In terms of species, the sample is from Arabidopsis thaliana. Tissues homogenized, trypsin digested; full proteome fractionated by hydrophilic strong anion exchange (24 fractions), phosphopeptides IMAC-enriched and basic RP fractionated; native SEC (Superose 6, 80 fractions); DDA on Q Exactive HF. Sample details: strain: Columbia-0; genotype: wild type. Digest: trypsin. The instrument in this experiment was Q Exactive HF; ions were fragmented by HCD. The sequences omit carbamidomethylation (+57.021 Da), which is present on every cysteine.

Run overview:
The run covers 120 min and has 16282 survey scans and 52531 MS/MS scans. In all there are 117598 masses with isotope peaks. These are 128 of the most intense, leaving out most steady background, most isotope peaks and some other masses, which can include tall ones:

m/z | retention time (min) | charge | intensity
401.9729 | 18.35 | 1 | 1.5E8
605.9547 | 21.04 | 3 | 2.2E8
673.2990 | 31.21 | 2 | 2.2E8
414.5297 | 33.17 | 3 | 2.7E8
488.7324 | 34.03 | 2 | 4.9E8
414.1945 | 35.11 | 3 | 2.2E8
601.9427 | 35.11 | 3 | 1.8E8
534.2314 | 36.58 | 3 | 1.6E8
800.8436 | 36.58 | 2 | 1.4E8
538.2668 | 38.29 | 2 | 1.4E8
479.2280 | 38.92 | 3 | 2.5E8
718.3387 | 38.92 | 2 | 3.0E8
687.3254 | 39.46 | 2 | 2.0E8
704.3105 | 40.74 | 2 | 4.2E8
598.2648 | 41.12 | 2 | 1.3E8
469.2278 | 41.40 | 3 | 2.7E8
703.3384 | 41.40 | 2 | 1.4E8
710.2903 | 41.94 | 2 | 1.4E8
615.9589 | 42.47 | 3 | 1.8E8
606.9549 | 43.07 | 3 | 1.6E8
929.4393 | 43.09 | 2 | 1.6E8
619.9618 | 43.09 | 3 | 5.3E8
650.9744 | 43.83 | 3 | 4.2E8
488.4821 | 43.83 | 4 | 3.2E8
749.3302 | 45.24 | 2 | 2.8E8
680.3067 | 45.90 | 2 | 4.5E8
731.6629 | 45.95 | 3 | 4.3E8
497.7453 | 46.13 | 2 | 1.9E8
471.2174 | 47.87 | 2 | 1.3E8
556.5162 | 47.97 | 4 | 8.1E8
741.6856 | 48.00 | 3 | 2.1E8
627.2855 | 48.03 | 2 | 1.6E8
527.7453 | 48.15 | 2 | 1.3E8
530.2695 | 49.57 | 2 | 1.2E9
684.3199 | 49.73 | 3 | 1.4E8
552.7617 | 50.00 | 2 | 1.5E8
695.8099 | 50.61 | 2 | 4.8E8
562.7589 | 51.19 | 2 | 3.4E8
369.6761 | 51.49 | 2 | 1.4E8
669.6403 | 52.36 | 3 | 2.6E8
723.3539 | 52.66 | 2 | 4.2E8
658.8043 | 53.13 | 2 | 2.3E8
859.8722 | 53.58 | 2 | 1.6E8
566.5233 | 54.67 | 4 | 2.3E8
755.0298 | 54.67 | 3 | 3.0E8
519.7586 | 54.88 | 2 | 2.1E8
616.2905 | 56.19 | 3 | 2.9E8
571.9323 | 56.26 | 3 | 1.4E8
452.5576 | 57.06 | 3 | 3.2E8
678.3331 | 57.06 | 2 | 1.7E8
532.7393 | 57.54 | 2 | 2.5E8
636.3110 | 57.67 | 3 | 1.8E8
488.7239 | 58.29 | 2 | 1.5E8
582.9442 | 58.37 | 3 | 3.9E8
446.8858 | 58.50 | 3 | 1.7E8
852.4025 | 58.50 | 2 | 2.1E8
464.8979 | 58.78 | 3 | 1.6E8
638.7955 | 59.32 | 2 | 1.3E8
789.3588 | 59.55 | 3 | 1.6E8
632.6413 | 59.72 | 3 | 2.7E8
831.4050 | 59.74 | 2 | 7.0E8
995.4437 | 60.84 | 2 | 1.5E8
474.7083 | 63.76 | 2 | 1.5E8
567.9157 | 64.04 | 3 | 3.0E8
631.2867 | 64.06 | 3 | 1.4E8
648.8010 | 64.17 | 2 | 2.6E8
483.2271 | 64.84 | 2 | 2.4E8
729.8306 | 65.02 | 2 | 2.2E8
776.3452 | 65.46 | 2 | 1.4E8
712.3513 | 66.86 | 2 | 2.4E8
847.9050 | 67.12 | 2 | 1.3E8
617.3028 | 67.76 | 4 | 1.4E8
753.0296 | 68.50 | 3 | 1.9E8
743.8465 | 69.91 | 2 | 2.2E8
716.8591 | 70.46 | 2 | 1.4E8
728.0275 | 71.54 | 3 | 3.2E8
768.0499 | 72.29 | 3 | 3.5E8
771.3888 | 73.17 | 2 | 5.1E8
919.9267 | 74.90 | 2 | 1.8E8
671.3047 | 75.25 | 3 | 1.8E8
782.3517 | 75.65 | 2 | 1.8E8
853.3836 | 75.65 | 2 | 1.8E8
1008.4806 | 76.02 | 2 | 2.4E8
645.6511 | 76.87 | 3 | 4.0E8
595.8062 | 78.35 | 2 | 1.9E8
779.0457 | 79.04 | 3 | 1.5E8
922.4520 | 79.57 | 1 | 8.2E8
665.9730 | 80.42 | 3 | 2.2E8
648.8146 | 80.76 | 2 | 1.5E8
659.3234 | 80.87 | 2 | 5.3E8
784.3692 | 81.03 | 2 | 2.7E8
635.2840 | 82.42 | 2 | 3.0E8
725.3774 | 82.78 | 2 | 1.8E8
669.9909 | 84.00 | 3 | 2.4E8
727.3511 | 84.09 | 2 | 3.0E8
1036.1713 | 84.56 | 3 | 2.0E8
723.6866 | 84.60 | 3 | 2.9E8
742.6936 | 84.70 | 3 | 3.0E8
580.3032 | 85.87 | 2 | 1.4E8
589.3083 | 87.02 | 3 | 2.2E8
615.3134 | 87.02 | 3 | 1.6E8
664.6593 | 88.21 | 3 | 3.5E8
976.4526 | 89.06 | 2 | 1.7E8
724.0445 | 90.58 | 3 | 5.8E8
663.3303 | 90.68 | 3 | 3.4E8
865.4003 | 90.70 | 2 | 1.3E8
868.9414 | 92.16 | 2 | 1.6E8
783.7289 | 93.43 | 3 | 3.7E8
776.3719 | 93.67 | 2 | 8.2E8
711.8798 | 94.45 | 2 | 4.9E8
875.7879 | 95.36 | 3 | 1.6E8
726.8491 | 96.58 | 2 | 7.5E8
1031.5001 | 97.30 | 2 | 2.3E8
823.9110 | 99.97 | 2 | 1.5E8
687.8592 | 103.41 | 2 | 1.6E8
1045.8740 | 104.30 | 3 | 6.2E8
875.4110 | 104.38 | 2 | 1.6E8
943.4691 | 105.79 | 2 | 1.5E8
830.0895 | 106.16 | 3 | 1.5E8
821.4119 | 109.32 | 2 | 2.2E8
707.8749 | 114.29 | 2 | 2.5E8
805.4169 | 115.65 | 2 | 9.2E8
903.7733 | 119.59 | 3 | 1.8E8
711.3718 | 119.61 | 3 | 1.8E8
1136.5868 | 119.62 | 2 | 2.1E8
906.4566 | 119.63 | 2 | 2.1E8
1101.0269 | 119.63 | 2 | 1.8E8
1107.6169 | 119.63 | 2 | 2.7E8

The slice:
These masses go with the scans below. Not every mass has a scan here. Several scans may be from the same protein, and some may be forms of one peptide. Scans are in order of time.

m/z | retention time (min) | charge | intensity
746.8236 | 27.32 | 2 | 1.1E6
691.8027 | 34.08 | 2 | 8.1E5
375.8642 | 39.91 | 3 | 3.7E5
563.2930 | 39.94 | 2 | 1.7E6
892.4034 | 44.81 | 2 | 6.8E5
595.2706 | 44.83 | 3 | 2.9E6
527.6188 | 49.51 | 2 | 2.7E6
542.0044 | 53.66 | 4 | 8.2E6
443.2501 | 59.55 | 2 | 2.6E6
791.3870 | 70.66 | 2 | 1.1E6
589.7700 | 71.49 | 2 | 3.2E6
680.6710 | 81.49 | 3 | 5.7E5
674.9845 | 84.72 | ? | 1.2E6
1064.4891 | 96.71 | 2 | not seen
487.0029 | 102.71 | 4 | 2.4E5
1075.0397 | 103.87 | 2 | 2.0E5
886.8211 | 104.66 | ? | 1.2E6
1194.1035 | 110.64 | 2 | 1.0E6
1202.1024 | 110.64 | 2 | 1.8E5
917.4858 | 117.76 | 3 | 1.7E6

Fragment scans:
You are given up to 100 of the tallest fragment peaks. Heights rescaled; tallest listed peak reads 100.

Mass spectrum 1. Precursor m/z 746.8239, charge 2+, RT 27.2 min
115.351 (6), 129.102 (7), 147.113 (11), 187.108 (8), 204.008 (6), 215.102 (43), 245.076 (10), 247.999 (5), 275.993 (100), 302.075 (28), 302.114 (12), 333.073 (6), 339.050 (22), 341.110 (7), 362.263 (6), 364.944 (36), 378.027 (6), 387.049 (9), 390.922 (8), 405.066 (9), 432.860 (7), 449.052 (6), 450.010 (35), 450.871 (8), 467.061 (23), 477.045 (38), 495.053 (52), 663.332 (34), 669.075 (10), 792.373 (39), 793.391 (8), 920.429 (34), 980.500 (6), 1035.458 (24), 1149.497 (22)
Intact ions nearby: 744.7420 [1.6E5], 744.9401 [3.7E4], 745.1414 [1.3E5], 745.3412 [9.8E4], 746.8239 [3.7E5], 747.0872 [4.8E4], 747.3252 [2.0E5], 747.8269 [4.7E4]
Peptide: VDENDGAESNDSLK 99%
Peak labels: 129.102 y1-H2O+; 147.113 y1+; 187.108 a2+; 215.102 b2+; 663.332 y6+; 792.373 y7+; 920.429 y9+; 1035.458 y10+; 1149.497 y11+

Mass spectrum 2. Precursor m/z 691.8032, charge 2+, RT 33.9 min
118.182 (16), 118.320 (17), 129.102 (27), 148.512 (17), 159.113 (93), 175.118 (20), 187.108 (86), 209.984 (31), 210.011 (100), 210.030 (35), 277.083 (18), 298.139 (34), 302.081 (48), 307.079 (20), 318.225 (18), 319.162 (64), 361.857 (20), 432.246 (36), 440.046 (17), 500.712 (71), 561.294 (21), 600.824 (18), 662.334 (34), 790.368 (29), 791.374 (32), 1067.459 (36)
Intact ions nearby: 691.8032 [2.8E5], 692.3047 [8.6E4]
Peptide: VSEEM[Oxidation]ETELGDK 99%
Peak labels: 129.102 y1-H2O+; 159.113 a2+; 187.108 b2+; 298.139 b3-H2O+; 319.162 y3+; 432.246 y4+; 561.294 y5+; 662.334 y6+; 791.374 y7+; 1067.459 y9+

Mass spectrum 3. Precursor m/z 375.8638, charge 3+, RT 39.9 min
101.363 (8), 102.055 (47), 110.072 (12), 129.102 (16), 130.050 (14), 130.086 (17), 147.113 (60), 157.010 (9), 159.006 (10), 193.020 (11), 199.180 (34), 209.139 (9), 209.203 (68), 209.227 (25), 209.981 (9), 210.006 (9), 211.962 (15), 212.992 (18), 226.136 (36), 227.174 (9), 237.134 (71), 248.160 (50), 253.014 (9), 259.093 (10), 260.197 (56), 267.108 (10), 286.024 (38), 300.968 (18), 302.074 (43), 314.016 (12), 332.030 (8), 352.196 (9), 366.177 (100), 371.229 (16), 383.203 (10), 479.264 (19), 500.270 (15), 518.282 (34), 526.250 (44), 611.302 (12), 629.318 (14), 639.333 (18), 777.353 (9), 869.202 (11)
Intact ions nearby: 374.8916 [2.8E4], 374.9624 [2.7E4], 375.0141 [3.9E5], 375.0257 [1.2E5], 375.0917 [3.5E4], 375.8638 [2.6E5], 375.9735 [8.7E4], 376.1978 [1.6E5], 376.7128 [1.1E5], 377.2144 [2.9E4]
Peptide: VHEIEEELK 99%
Peak labels: 102.055 immonium E; 110.072 immonium H; 129.102 y1-H2O+; 130.086 y1-NH3+; 147.113 y1+; 209.139 a2+; 237.134 b2+; 260.197 y2+; 366.177 b3+; 371.229 y3-H2O+; 479.264 b4+; 500.270 y4-H2O+; 518.282 y4+; 629.318 y5-H2O+

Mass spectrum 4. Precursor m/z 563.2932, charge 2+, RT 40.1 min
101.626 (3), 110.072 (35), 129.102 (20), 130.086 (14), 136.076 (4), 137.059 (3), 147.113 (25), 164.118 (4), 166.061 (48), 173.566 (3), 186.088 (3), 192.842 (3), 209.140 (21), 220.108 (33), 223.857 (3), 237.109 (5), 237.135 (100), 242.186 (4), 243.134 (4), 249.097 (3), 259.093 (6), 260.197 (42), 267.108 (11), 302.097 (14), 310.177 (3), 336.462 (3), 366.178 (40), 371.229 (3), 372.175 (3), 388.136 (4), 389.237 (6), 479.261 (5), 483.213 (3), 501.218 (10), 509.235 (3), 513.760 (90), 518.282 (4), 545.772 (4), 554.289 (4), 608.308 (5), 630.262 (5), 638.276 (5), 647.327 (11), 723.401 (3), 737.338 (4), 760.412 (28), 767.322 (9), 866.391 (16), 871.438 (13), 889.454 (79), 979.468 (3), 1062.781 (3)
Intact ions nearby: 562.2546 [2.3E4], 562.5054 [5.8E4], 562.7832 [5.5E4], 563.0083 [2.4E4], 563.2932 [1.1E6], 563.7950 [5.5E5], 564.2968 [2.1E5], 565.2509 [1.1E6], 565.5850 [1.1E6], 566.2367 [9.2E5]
The same neutral mass as scan 3, at another charge and at about the same time. Recurring here: scan 3's b2+, b3+, b4+, y1+, y2+ and y4+.
Peptide: VHEIEEELK 99%
Peak labels: 110.072 immonium H; 129.102 y1-H2O+; 130.086 y1-NH3+; 147.113 y1+; 209.140 a2+; 237.135 b2+; 242.186 y2-H2O+; 243.134 EI internal; 249.097 HE-H2O internal; 259.093 EE internal; 260.197 y2+; 267.108 HE internal; 366.178 b3+; 371.229 y3-H2O+; 372.175 EIE internal; 388.136 EEE internal; 389.237 y3+; 479.261 b4+; 501.218 EIEE internal; 509.235 HEIE internal; 513.760 y8++; 518.282 y4+; 554.289 precursor-H2O++; 608.308 b5+; 647.327 y5+; 737.338 b6+; 760.412 y6+; 866.391 b7+; 871.438 y7-H2O+; 889.454 y7+; 979.468 b8+

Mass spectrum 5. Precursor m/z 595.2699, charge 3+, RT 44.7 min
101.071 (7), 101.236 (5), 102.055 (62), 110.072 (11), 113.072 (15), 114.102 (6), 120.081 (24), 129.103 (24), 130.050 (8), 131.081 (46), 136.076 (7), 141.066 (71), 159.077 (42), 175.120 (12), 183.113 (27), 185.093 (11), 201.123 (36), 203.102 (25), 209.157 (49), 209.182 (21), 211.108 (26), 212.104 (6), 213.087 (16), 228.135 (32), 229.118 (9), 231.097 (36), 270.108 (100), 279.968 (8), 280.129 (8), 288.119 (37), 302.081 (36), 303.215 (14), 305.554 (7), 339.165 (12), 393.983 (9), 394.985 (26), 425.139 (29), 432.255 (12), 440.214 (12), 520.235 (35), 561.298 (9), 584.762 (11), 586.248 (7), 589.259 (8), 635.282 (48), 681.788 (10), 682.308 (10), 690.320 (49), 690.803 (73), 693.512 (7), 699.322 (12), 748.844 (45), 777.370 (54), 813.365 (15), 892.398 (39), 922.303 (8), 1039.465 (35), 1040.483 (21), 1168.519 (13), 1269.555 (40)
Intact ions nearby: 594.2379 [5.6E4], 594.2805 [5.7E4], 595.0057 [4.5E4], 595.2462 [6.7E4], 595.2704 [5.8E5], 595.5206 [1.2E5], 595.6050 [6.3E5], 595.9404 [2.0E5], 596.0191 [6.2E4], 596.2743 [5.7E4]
Peptide: GTEVQTEFDSEEERK 99%
Peak labels: 101.071 immonium Q; 102.055 immonium E; 120.081 immonium F; 129.103 y1-H2O+; 131.081 a2+; 141.066 b2-H2O+; 159.077 b2+; 201.123 EV-CO internal; 203.102 TE-CO internal; 211.108 EV-H2O internal; 213.087 TE-H2O internal; 228.135 VQ internal; 229.118 EV internal; 231.097 TE internal; 270.108 b3-H2O+; 288.119 b3+; 303.215 y2+; 432.255 y3+; 520.235 y8++; 561.298 y4+; 584.762 y9++; 589.259 precursor-H2O+++; 635.282 y10++; 690.803 y11-NH3++; 699.322 y11++; 748.844 y12++; 777.370 y6+; 813.365 y13++; 892.398 b8+; 1039.465 y8+; 1168.519 y9+; 1269.555 y10+

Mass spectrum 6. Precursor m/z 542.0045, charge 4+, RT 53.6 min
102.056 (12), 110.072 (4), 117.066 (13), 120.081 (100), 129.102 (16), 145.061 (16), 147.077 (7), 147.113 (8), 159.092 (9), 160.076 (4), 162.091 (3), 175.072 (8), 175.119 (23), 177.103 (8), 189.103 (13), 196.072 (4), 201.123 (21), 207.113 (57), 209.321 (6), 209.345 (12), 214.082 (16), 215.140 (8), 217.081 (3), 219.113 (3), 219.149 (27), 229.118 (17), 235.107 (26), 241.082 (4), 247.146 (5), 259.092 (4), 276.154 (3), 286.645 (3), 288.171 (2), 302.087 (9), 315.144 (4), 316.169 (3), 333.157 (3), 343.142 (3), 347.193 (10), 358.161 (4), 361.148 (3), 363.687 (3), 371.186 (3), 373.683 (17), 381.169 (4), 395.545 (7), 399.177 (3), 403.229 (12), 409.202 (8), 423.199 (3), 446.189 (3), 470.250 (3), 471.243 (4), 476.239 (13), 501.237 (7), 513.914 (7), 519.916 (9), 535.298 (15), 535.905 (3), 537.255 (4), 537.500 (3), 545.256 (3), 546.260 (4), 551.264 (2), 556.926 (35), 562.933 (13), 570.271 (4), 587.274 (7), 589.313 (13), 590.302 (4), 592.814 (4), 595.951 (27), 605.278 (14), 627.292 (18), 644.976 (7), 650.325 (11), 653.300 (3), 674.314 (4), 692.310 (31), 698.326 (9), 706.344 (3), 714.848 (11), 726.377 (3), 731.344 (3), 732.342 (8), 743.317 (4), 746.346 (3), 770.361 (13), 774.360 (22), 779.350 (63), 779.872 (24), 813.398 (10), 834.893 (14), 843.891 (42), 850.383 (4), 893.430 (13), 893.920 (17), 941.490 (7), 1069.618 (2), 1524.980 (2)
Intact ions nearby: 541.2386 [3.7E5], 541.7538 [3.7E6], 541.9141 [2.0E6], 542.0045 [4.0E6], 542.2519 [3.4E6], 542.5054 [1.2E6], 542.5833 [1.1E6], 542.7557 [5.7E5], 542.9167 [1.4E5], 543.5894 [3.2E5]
Peptide: GSSFVEEEDDKKSHWLDR selected as M+1 99%
Peak labels: 102.056 immonium E; 110.072 immonium H; 117.066 a2+; 120.081 immonium F; 145.061 b2+; 147.077 SS-CO internal; 159.092 immonium W; 175.072 SS internal; 175.119 y1+; 201.123 VE-CO internal; 207.113 SF-CO internal; 214.082 b3-H2O+; 219.149 FV-CO internal; 229.118 VE internal; 235.107 SF internal; 241.082 EE-H2O internal; 247.146 FV internal; 259.092 EE internal; 286.645 y4-NH3++; 358.161 VEE internal; 361.148 b4-H2O+; 363.687 y5++; 395.545 y9+++; 403.229 y3+; 471.243 y7++; 519.916 y12+++; 535.298 y8++; 537.255 precursor-H2O++++; 537.500 precursor-NH3++++; 562.933 y13+++; 589.313 y4+; 592.814 y9++; 595.951 y14+++; 644.976 y15+++; 650.325 y10++; 706.344 y11-NH3++; 714.848 y11++; 726.377 y5+; 770.361 y12-H2O++; 779.350 b14-H2O++; 813.398 y6+; 834.893 y13-H2O++; 843.891 y13++; 893.430 y14++; 941.490 y7+

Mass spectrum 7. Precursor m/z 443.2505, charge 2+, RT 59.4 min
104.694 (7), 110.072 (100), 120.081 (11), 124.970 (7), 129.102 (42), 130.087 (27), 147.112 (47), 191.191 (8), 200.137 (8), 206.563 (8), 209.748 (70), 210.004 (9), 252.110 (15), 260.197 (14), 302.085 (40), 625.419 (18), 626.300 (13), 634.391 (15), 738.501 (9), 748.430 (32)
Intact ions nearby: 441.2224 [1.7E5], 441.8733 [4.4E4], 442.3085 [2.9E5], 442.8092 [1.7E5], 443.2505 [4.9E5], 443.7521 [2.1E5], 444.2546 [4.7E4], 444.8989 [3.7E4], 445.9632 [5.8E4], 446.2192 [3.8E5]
Peptide: HNLFNLK 98%
Peak labels: 110.072 immonium H; 120.081 immonium F; 129.102 y1-H2O+; 130.087 y1-NH3+; 147.112 y1+; 252.110 b2+; 260.197 y2+; 626.300 b5+; 634.391 y5+; 748.430 y6+

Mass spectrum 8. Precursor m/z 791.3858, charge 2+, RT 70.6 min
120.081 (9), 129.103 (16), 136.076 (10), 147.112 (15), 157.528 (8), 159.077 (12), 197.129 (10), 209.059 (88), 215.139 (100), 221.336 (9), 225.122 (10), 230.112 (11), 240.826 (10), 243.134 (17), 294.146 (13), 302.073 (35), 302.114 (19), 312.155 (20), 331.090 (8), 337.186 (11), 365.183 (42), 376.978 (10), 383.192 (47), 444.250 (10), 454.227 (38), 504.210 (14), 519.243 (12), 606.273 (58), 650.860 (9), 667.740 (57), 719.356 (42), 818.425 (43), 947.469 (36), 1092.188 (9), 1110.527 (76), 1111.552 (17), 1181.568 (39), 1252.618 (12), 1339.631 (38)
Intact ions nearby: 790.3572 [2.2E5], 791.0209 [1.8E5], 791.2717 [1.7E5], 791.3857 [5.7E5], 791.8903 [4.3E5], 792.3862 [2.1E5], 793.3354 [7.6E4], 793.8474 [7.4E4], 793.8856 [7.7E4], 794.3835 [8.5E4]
Peptide: EISAAYEVLSDEQK 99%
Peak labels: 129.103 y1-H2O+; 136.076 immonium Y; 147.112 y1+; 159.077 SA internal; 215.139 a2+; 225.122 b2-H2O+; 230.112 SAA internal; 243.134 b2+; 312.155 b3-H2O+; 383.192 b4-H2O+; 454.227 b5-H2O+; 519.243 y4+; 606.273 y5+; 719.356 y6+; 818.425 y7+; 947.469 y8+; 1110.527 y9+; 1181.568 y10+; 1252.618 y11+; 1339.631 y12+

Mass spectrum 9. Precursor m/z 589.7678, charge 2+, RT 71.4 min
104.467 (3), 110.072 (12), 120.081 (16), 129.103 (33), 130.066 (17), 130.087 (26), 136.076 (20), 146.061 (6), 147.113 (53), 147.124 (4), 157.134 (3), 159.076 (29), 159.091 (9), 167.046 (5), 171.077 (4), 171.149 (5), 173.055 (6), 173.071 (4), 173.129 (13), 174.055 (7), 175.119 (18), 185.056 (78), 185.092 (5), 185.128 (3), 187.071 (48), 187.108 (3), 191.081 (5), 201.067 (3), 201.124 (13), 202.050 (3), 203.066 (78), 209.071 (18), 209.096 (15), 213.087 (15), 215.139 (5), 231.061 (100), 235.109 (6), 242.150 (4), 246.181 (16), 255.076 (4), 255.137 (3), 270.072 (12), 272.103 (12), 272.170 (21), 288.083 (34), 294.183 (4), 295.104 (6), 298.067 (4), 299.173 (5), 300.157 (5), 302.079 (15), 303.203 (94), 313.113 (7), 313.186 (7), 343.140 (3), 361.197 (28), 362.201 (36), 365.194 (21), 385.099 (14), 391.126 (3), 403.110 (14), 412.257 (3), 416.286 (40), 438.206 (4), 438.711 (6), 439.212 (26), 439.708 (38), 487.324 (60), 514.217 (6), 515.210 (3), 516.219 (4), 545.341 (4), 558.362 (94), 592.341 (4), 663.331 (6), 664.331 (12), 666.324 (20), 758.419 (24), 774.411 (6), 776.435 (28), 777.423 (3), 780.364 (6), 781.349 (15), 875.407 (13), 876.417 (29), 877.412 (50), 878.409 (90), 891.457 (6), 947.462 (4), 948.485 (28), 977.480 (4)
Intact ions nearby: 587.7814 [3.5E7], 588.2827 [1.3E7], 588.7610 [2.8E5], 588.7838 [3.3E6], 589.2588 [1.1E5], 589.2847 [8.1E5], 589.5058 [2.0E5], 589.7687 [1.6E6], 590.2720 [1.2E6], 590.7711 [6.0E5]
Peptide: DDGDW[Dioxidation]AAIGVK 90%
Peak labels: 129.103 y1-H2O+; 130.087 y1-NH3+; 147.113 y1+; 157.134 AI-CO internal; 159.091 immonium W; 173.055 DG internal; 185.128 AI internal; 203.066 a2+; 231.061 b2+; 242.150 AIG internal; 246.181 y2+; 270.072 b3-H2O+; 288.083 b3+; 303.203 y3+; 313.186 AAIG internal; 385.099 b4-H2O+; 391.126 GDW[Dioxidation] internal; 403.110 b4+; 416.286 y4+; 487.324 y5+; 558.362 y6+; 776.435 y7+; 891.457 y8+; 948.485 y9+

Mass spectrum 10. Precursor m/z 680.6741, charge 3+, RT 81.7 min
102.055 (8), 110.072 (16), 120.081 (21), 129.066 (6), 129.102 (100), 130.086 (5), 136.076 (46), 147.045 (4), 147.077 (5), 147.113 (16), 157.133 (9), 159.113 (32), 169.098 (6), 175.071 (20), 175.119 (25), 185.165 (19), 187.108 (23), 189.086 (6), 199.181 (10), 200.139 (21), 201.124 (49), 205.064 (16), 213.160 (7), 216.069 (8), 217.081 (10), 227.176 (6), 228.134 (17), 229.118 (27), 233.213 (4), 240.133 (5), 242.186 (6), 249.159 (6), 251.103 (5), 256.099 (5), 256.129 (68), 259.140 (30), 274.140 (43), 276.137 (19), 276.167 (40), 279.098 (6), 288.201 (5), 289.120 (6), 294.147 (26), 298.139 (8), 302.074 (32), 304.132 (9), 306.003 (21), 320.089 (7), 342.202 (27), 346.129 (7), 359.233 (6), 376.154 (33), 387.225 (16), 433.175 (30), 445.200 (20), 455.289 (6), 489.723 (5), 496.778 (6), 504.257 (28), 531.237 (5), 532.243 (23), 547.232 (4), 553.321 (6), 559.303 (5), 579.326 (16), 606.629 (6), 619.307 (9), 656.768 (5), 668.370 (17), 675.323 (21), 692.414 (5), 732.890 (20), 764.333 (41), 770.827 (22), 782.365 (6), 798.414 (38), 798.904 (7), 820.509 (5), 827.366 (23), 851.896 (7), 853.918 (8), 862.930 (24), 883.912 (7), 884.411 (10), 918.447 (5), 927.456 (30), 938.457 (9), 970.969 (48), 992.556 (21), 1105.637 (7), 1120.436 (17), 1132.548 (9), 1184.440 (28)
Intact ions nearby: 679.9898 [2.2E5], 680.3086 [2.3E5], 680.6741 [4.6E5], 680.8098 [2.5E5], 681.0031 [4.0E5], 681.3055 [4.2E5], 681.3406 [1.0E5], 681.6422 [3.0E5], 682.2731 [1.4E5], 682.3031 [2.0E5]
Peptide: VSEEMETELGDKIGYAIR 90%
Peak labels: 102.055 immonium E; 136.076 immonium Y; 159.113 a2+; 169.098 b2-H2O+; 175.119 y1+; 187.108 b2+; 288.201 y2+; 298.139 b3-H2O+; 445.200 b4+; 496.778 y9++; 553.321 y10++; 579.326 y5+; 668.370 y12++; 692.414 y6+; 732.890 y13++; 798.414 y14++; 820.509 y7+; 853.918 y15-H2O++; 862.930 y15++; 918.447 y16-H2O++; 927.456 y16++; 970.969 y17++; 992.556 y9+; 1105.637 y10+

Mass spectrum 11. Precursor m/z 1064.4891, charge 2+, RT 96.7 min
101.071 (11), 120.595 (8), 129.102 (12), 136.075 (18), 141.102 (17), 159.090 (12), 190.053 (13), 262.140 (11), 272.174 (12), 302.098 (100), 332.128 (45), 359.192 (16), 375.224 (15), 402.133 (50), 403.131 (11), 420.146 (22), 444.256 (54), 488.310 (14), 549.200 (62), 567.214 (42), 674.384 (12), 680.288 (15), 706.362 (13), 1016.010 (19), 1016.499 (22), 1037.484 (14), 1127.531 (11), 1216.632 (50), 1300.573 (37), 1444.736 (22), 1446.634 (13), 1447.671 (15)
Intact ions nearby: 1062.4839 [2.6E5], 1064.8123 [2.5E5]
Peptide: MAEMGYEVAQSNAAWILDK selected as M+1 90%
Peak labels: 101.071 immonium Q; 129.102 y1-H2O+; 136.075 immonium Y; 159.090 immonium W; 262.140 y2+; 332.128 b3+; 375.224 y3+; 488.310 y4+; 674.384 y5+; 1216.632 y11+; 1444.736 y13+

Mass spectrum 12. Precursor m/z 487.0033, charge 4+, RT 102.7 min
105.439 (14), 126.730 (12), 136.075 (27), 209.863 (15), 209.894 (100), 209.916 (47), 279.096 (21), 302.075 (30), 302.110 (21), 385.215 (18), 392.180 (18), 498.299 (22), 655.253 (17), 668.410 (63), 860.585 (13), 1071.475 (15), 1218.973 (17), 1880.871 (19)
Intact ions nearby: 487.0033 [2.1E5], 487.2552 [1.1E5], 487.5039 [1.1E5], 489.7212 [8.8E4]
Peptide: ETHM[Oxidation]TGIYDLVAVLTHK selected as M+1 60%
Peak labels: 136.075 immonium Y; 385.215 y3+; 392.180 IYD internal; 498.299 y4+; 655.253 b6-H2O+; 668.410 y6+

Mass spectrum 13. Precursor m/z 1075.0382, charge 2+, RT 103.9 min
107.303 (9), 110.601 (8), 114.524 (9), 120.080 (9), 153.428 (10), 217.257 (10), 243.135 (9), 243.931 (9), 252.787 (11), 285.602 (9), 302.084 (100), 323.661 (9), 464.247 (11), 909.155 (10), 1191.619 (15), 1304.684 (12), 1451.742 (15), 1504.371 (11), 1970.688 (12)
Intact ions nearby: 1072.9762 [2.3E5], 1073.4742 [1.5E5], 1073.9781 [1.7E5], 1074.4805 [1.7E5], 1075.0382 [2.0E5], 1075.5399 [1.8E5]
Peptide: IEAEELCLDASEIVITSTR 60%
Peak labels: 243.135 b2+; 464.247 y4+; 1191.619 y11+; 1304.684 y12+

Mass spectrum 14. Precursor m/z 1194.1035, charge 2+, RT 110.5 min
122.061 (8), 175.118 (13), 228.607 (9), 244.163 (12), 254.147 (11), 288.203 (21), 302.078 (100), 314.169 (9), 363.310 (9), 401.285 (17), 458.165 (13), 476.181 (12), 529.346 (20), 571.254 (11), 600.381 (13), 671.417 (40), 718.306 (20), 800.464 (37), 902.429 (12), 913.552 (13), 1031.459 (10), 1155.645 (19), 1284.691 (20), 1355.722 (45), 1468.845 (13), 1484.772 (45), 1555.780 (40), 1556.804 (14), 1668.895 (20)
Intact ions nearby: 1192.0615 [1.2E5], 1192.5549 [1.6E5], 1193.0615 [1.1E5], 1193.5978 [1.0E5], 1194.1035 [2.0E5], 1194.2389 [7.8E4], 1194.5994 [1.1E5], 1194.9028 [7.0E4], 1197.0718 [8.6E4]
Peptide: DGMTALELAEAENQLEAAQIIR selected as M+1 99%
Peak labels: 175.118 y1+; 288.203 y2+; 314.169 ALE internal; 401.285 y3+; 458.165 b5-H2O+; 476.181 b5+; 529.346 y4+; 571.254 b6-H2O+; 600.381 y5+; 671.417 y6+; 718.306 b7+; 800.464 y7+; 902.429 b9+; 913.552 y8+; 1031.459 b10+; 1155.645 y10+; 1284.691 y11+; 1355.722 y12+; 1484.772 y13+; 1668.895 y15+

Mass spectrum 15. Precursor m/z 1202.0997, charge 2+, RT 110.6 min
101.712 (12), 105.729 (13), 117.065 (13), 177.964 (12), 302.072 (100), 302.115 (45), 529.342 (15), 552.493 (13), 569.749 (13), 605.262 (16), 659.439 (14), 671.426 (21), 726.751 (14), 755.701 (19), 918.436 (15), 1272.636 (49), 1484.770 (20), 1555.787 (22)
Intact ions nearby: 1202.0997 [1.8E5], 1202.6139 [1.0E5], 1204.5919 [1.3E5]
Peptide: DGM[Oxidation]TALELAEAENQLEAAQIIR selected as M+1 60%
Peak labels: 529.342 y4+; 605.262 b6+; 671.426 y6+; 918.436 b9+; 1484.770 y13+; 1555.787 y14+

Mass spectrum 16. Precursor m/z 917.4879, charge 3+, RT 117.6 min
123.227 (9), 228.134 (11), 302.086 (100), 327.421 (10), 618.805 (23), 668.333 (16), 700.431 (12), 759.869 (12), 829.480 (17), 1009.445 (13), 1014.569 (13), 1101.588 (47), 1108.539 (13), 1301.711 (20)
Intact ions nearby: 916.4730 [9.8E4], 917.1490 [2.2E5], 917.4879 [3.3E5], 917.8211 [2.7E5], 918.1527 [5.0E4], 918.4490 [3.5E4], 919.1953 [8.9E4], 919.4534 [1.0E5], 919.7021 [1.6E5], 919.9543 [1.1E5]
Peptide: LQSHADDLEVQVISISNAEALDLLR selected as M+1 90%
Peak labels: 228.134 VQ internal; 618.805 b11++; 668.333 b12++; 700.431 y6+; 759.869 b14-NH3++; 829.480 y7+; 1009.445 b9+; 1014.569 y9+; 1101.588 y10+; 1108.539 b10+; 1301.711 y12+

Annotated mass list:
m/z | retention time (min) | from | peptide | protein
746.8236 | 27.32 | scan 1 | VDENDGAESNDSLK | At3g58270
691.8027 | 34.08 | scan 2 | VSEEM[Oxidation]ETELGDK | CUV
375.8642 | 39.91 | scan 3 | VHEIEEELK | At3g58270
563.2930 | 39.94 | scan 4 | VHEIEEELK | At3g58270
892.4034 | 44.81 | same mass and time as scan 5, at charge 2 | GTEVQTEFDSEEERK | CUV
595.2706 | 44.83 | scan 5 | GTEVQTEFDSEEERK | CUV
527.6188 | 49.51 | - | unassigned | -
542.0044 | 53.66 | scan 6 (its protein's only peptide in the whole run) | GSSFVEEEDDKKSHWLDR selected as M+1 | hypothetical protein (A0A7G2FB81) (rests on one peptide)
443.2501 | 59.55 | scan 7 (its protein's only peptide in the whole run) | HNLFNLK | SCPL46 (rests on one peptide)
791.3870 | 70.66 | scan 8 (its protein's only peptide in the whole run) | EISAAYEVLSDEQK | hypothetical protein (A0A7G2E8T0) (rests on one peptide)
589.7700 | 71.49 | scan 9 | DDGDW[Dioxidation]AAIGVK | UBP6
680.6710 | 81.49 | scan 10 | VSEEMETELGDKIGYAIR | CUV
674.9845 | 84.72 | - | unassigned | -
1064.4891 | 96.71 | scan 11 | MAEMGYEVAQSNAAWILDK selected as M+1 | -
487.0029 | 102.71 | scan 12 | ETHM[Oxidation]TGIYDLVAVLTHK selected as M+1 (uncertain) | UBP6, if the peptide is right
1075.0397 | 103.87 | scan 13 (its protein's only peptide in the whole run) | IEAEELCLDASEIVITSTR (uncertain) | SPS2, if the peptide is right (rests on one peptide)
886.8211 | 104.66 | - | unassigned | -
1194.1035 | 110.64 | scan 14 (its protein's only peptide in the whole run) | DGMTALELAEAENQLEAAQIIR selected as M+1 | HVT1 (rests on one peptide)
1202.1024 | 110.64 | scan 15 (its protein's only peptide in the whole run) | DGM[Oxidation]TALELAEAENQLEAAQIIR selected as M+1 (uncertain) | HVT1, if the peptide is right (rests on one peptide)
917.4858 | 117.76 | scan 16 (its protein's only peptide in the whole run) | LQSHADDLEVQVISISNAEALDLLR selected as M+1 | hypothetical protein (A0A7G2F7I6) (rests on one peptide)

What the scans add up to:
- Scans 1, 3 and 4: 2 peptides of MATH domain and coiled-coil domain-containing protein At3g58270 (At3g58270, Q9M2I9). These scans cover residues 176-189 and 302-310 of its 343 residues.
- Scans 2, 5 and 10: 3 peptides of Pre-mRNA-splicing factor ATP-dependent RNA helicase DEAH7 (CUV, F4K2E9). These scans cover residues 413-427 and 623-640 of its 1255 residues.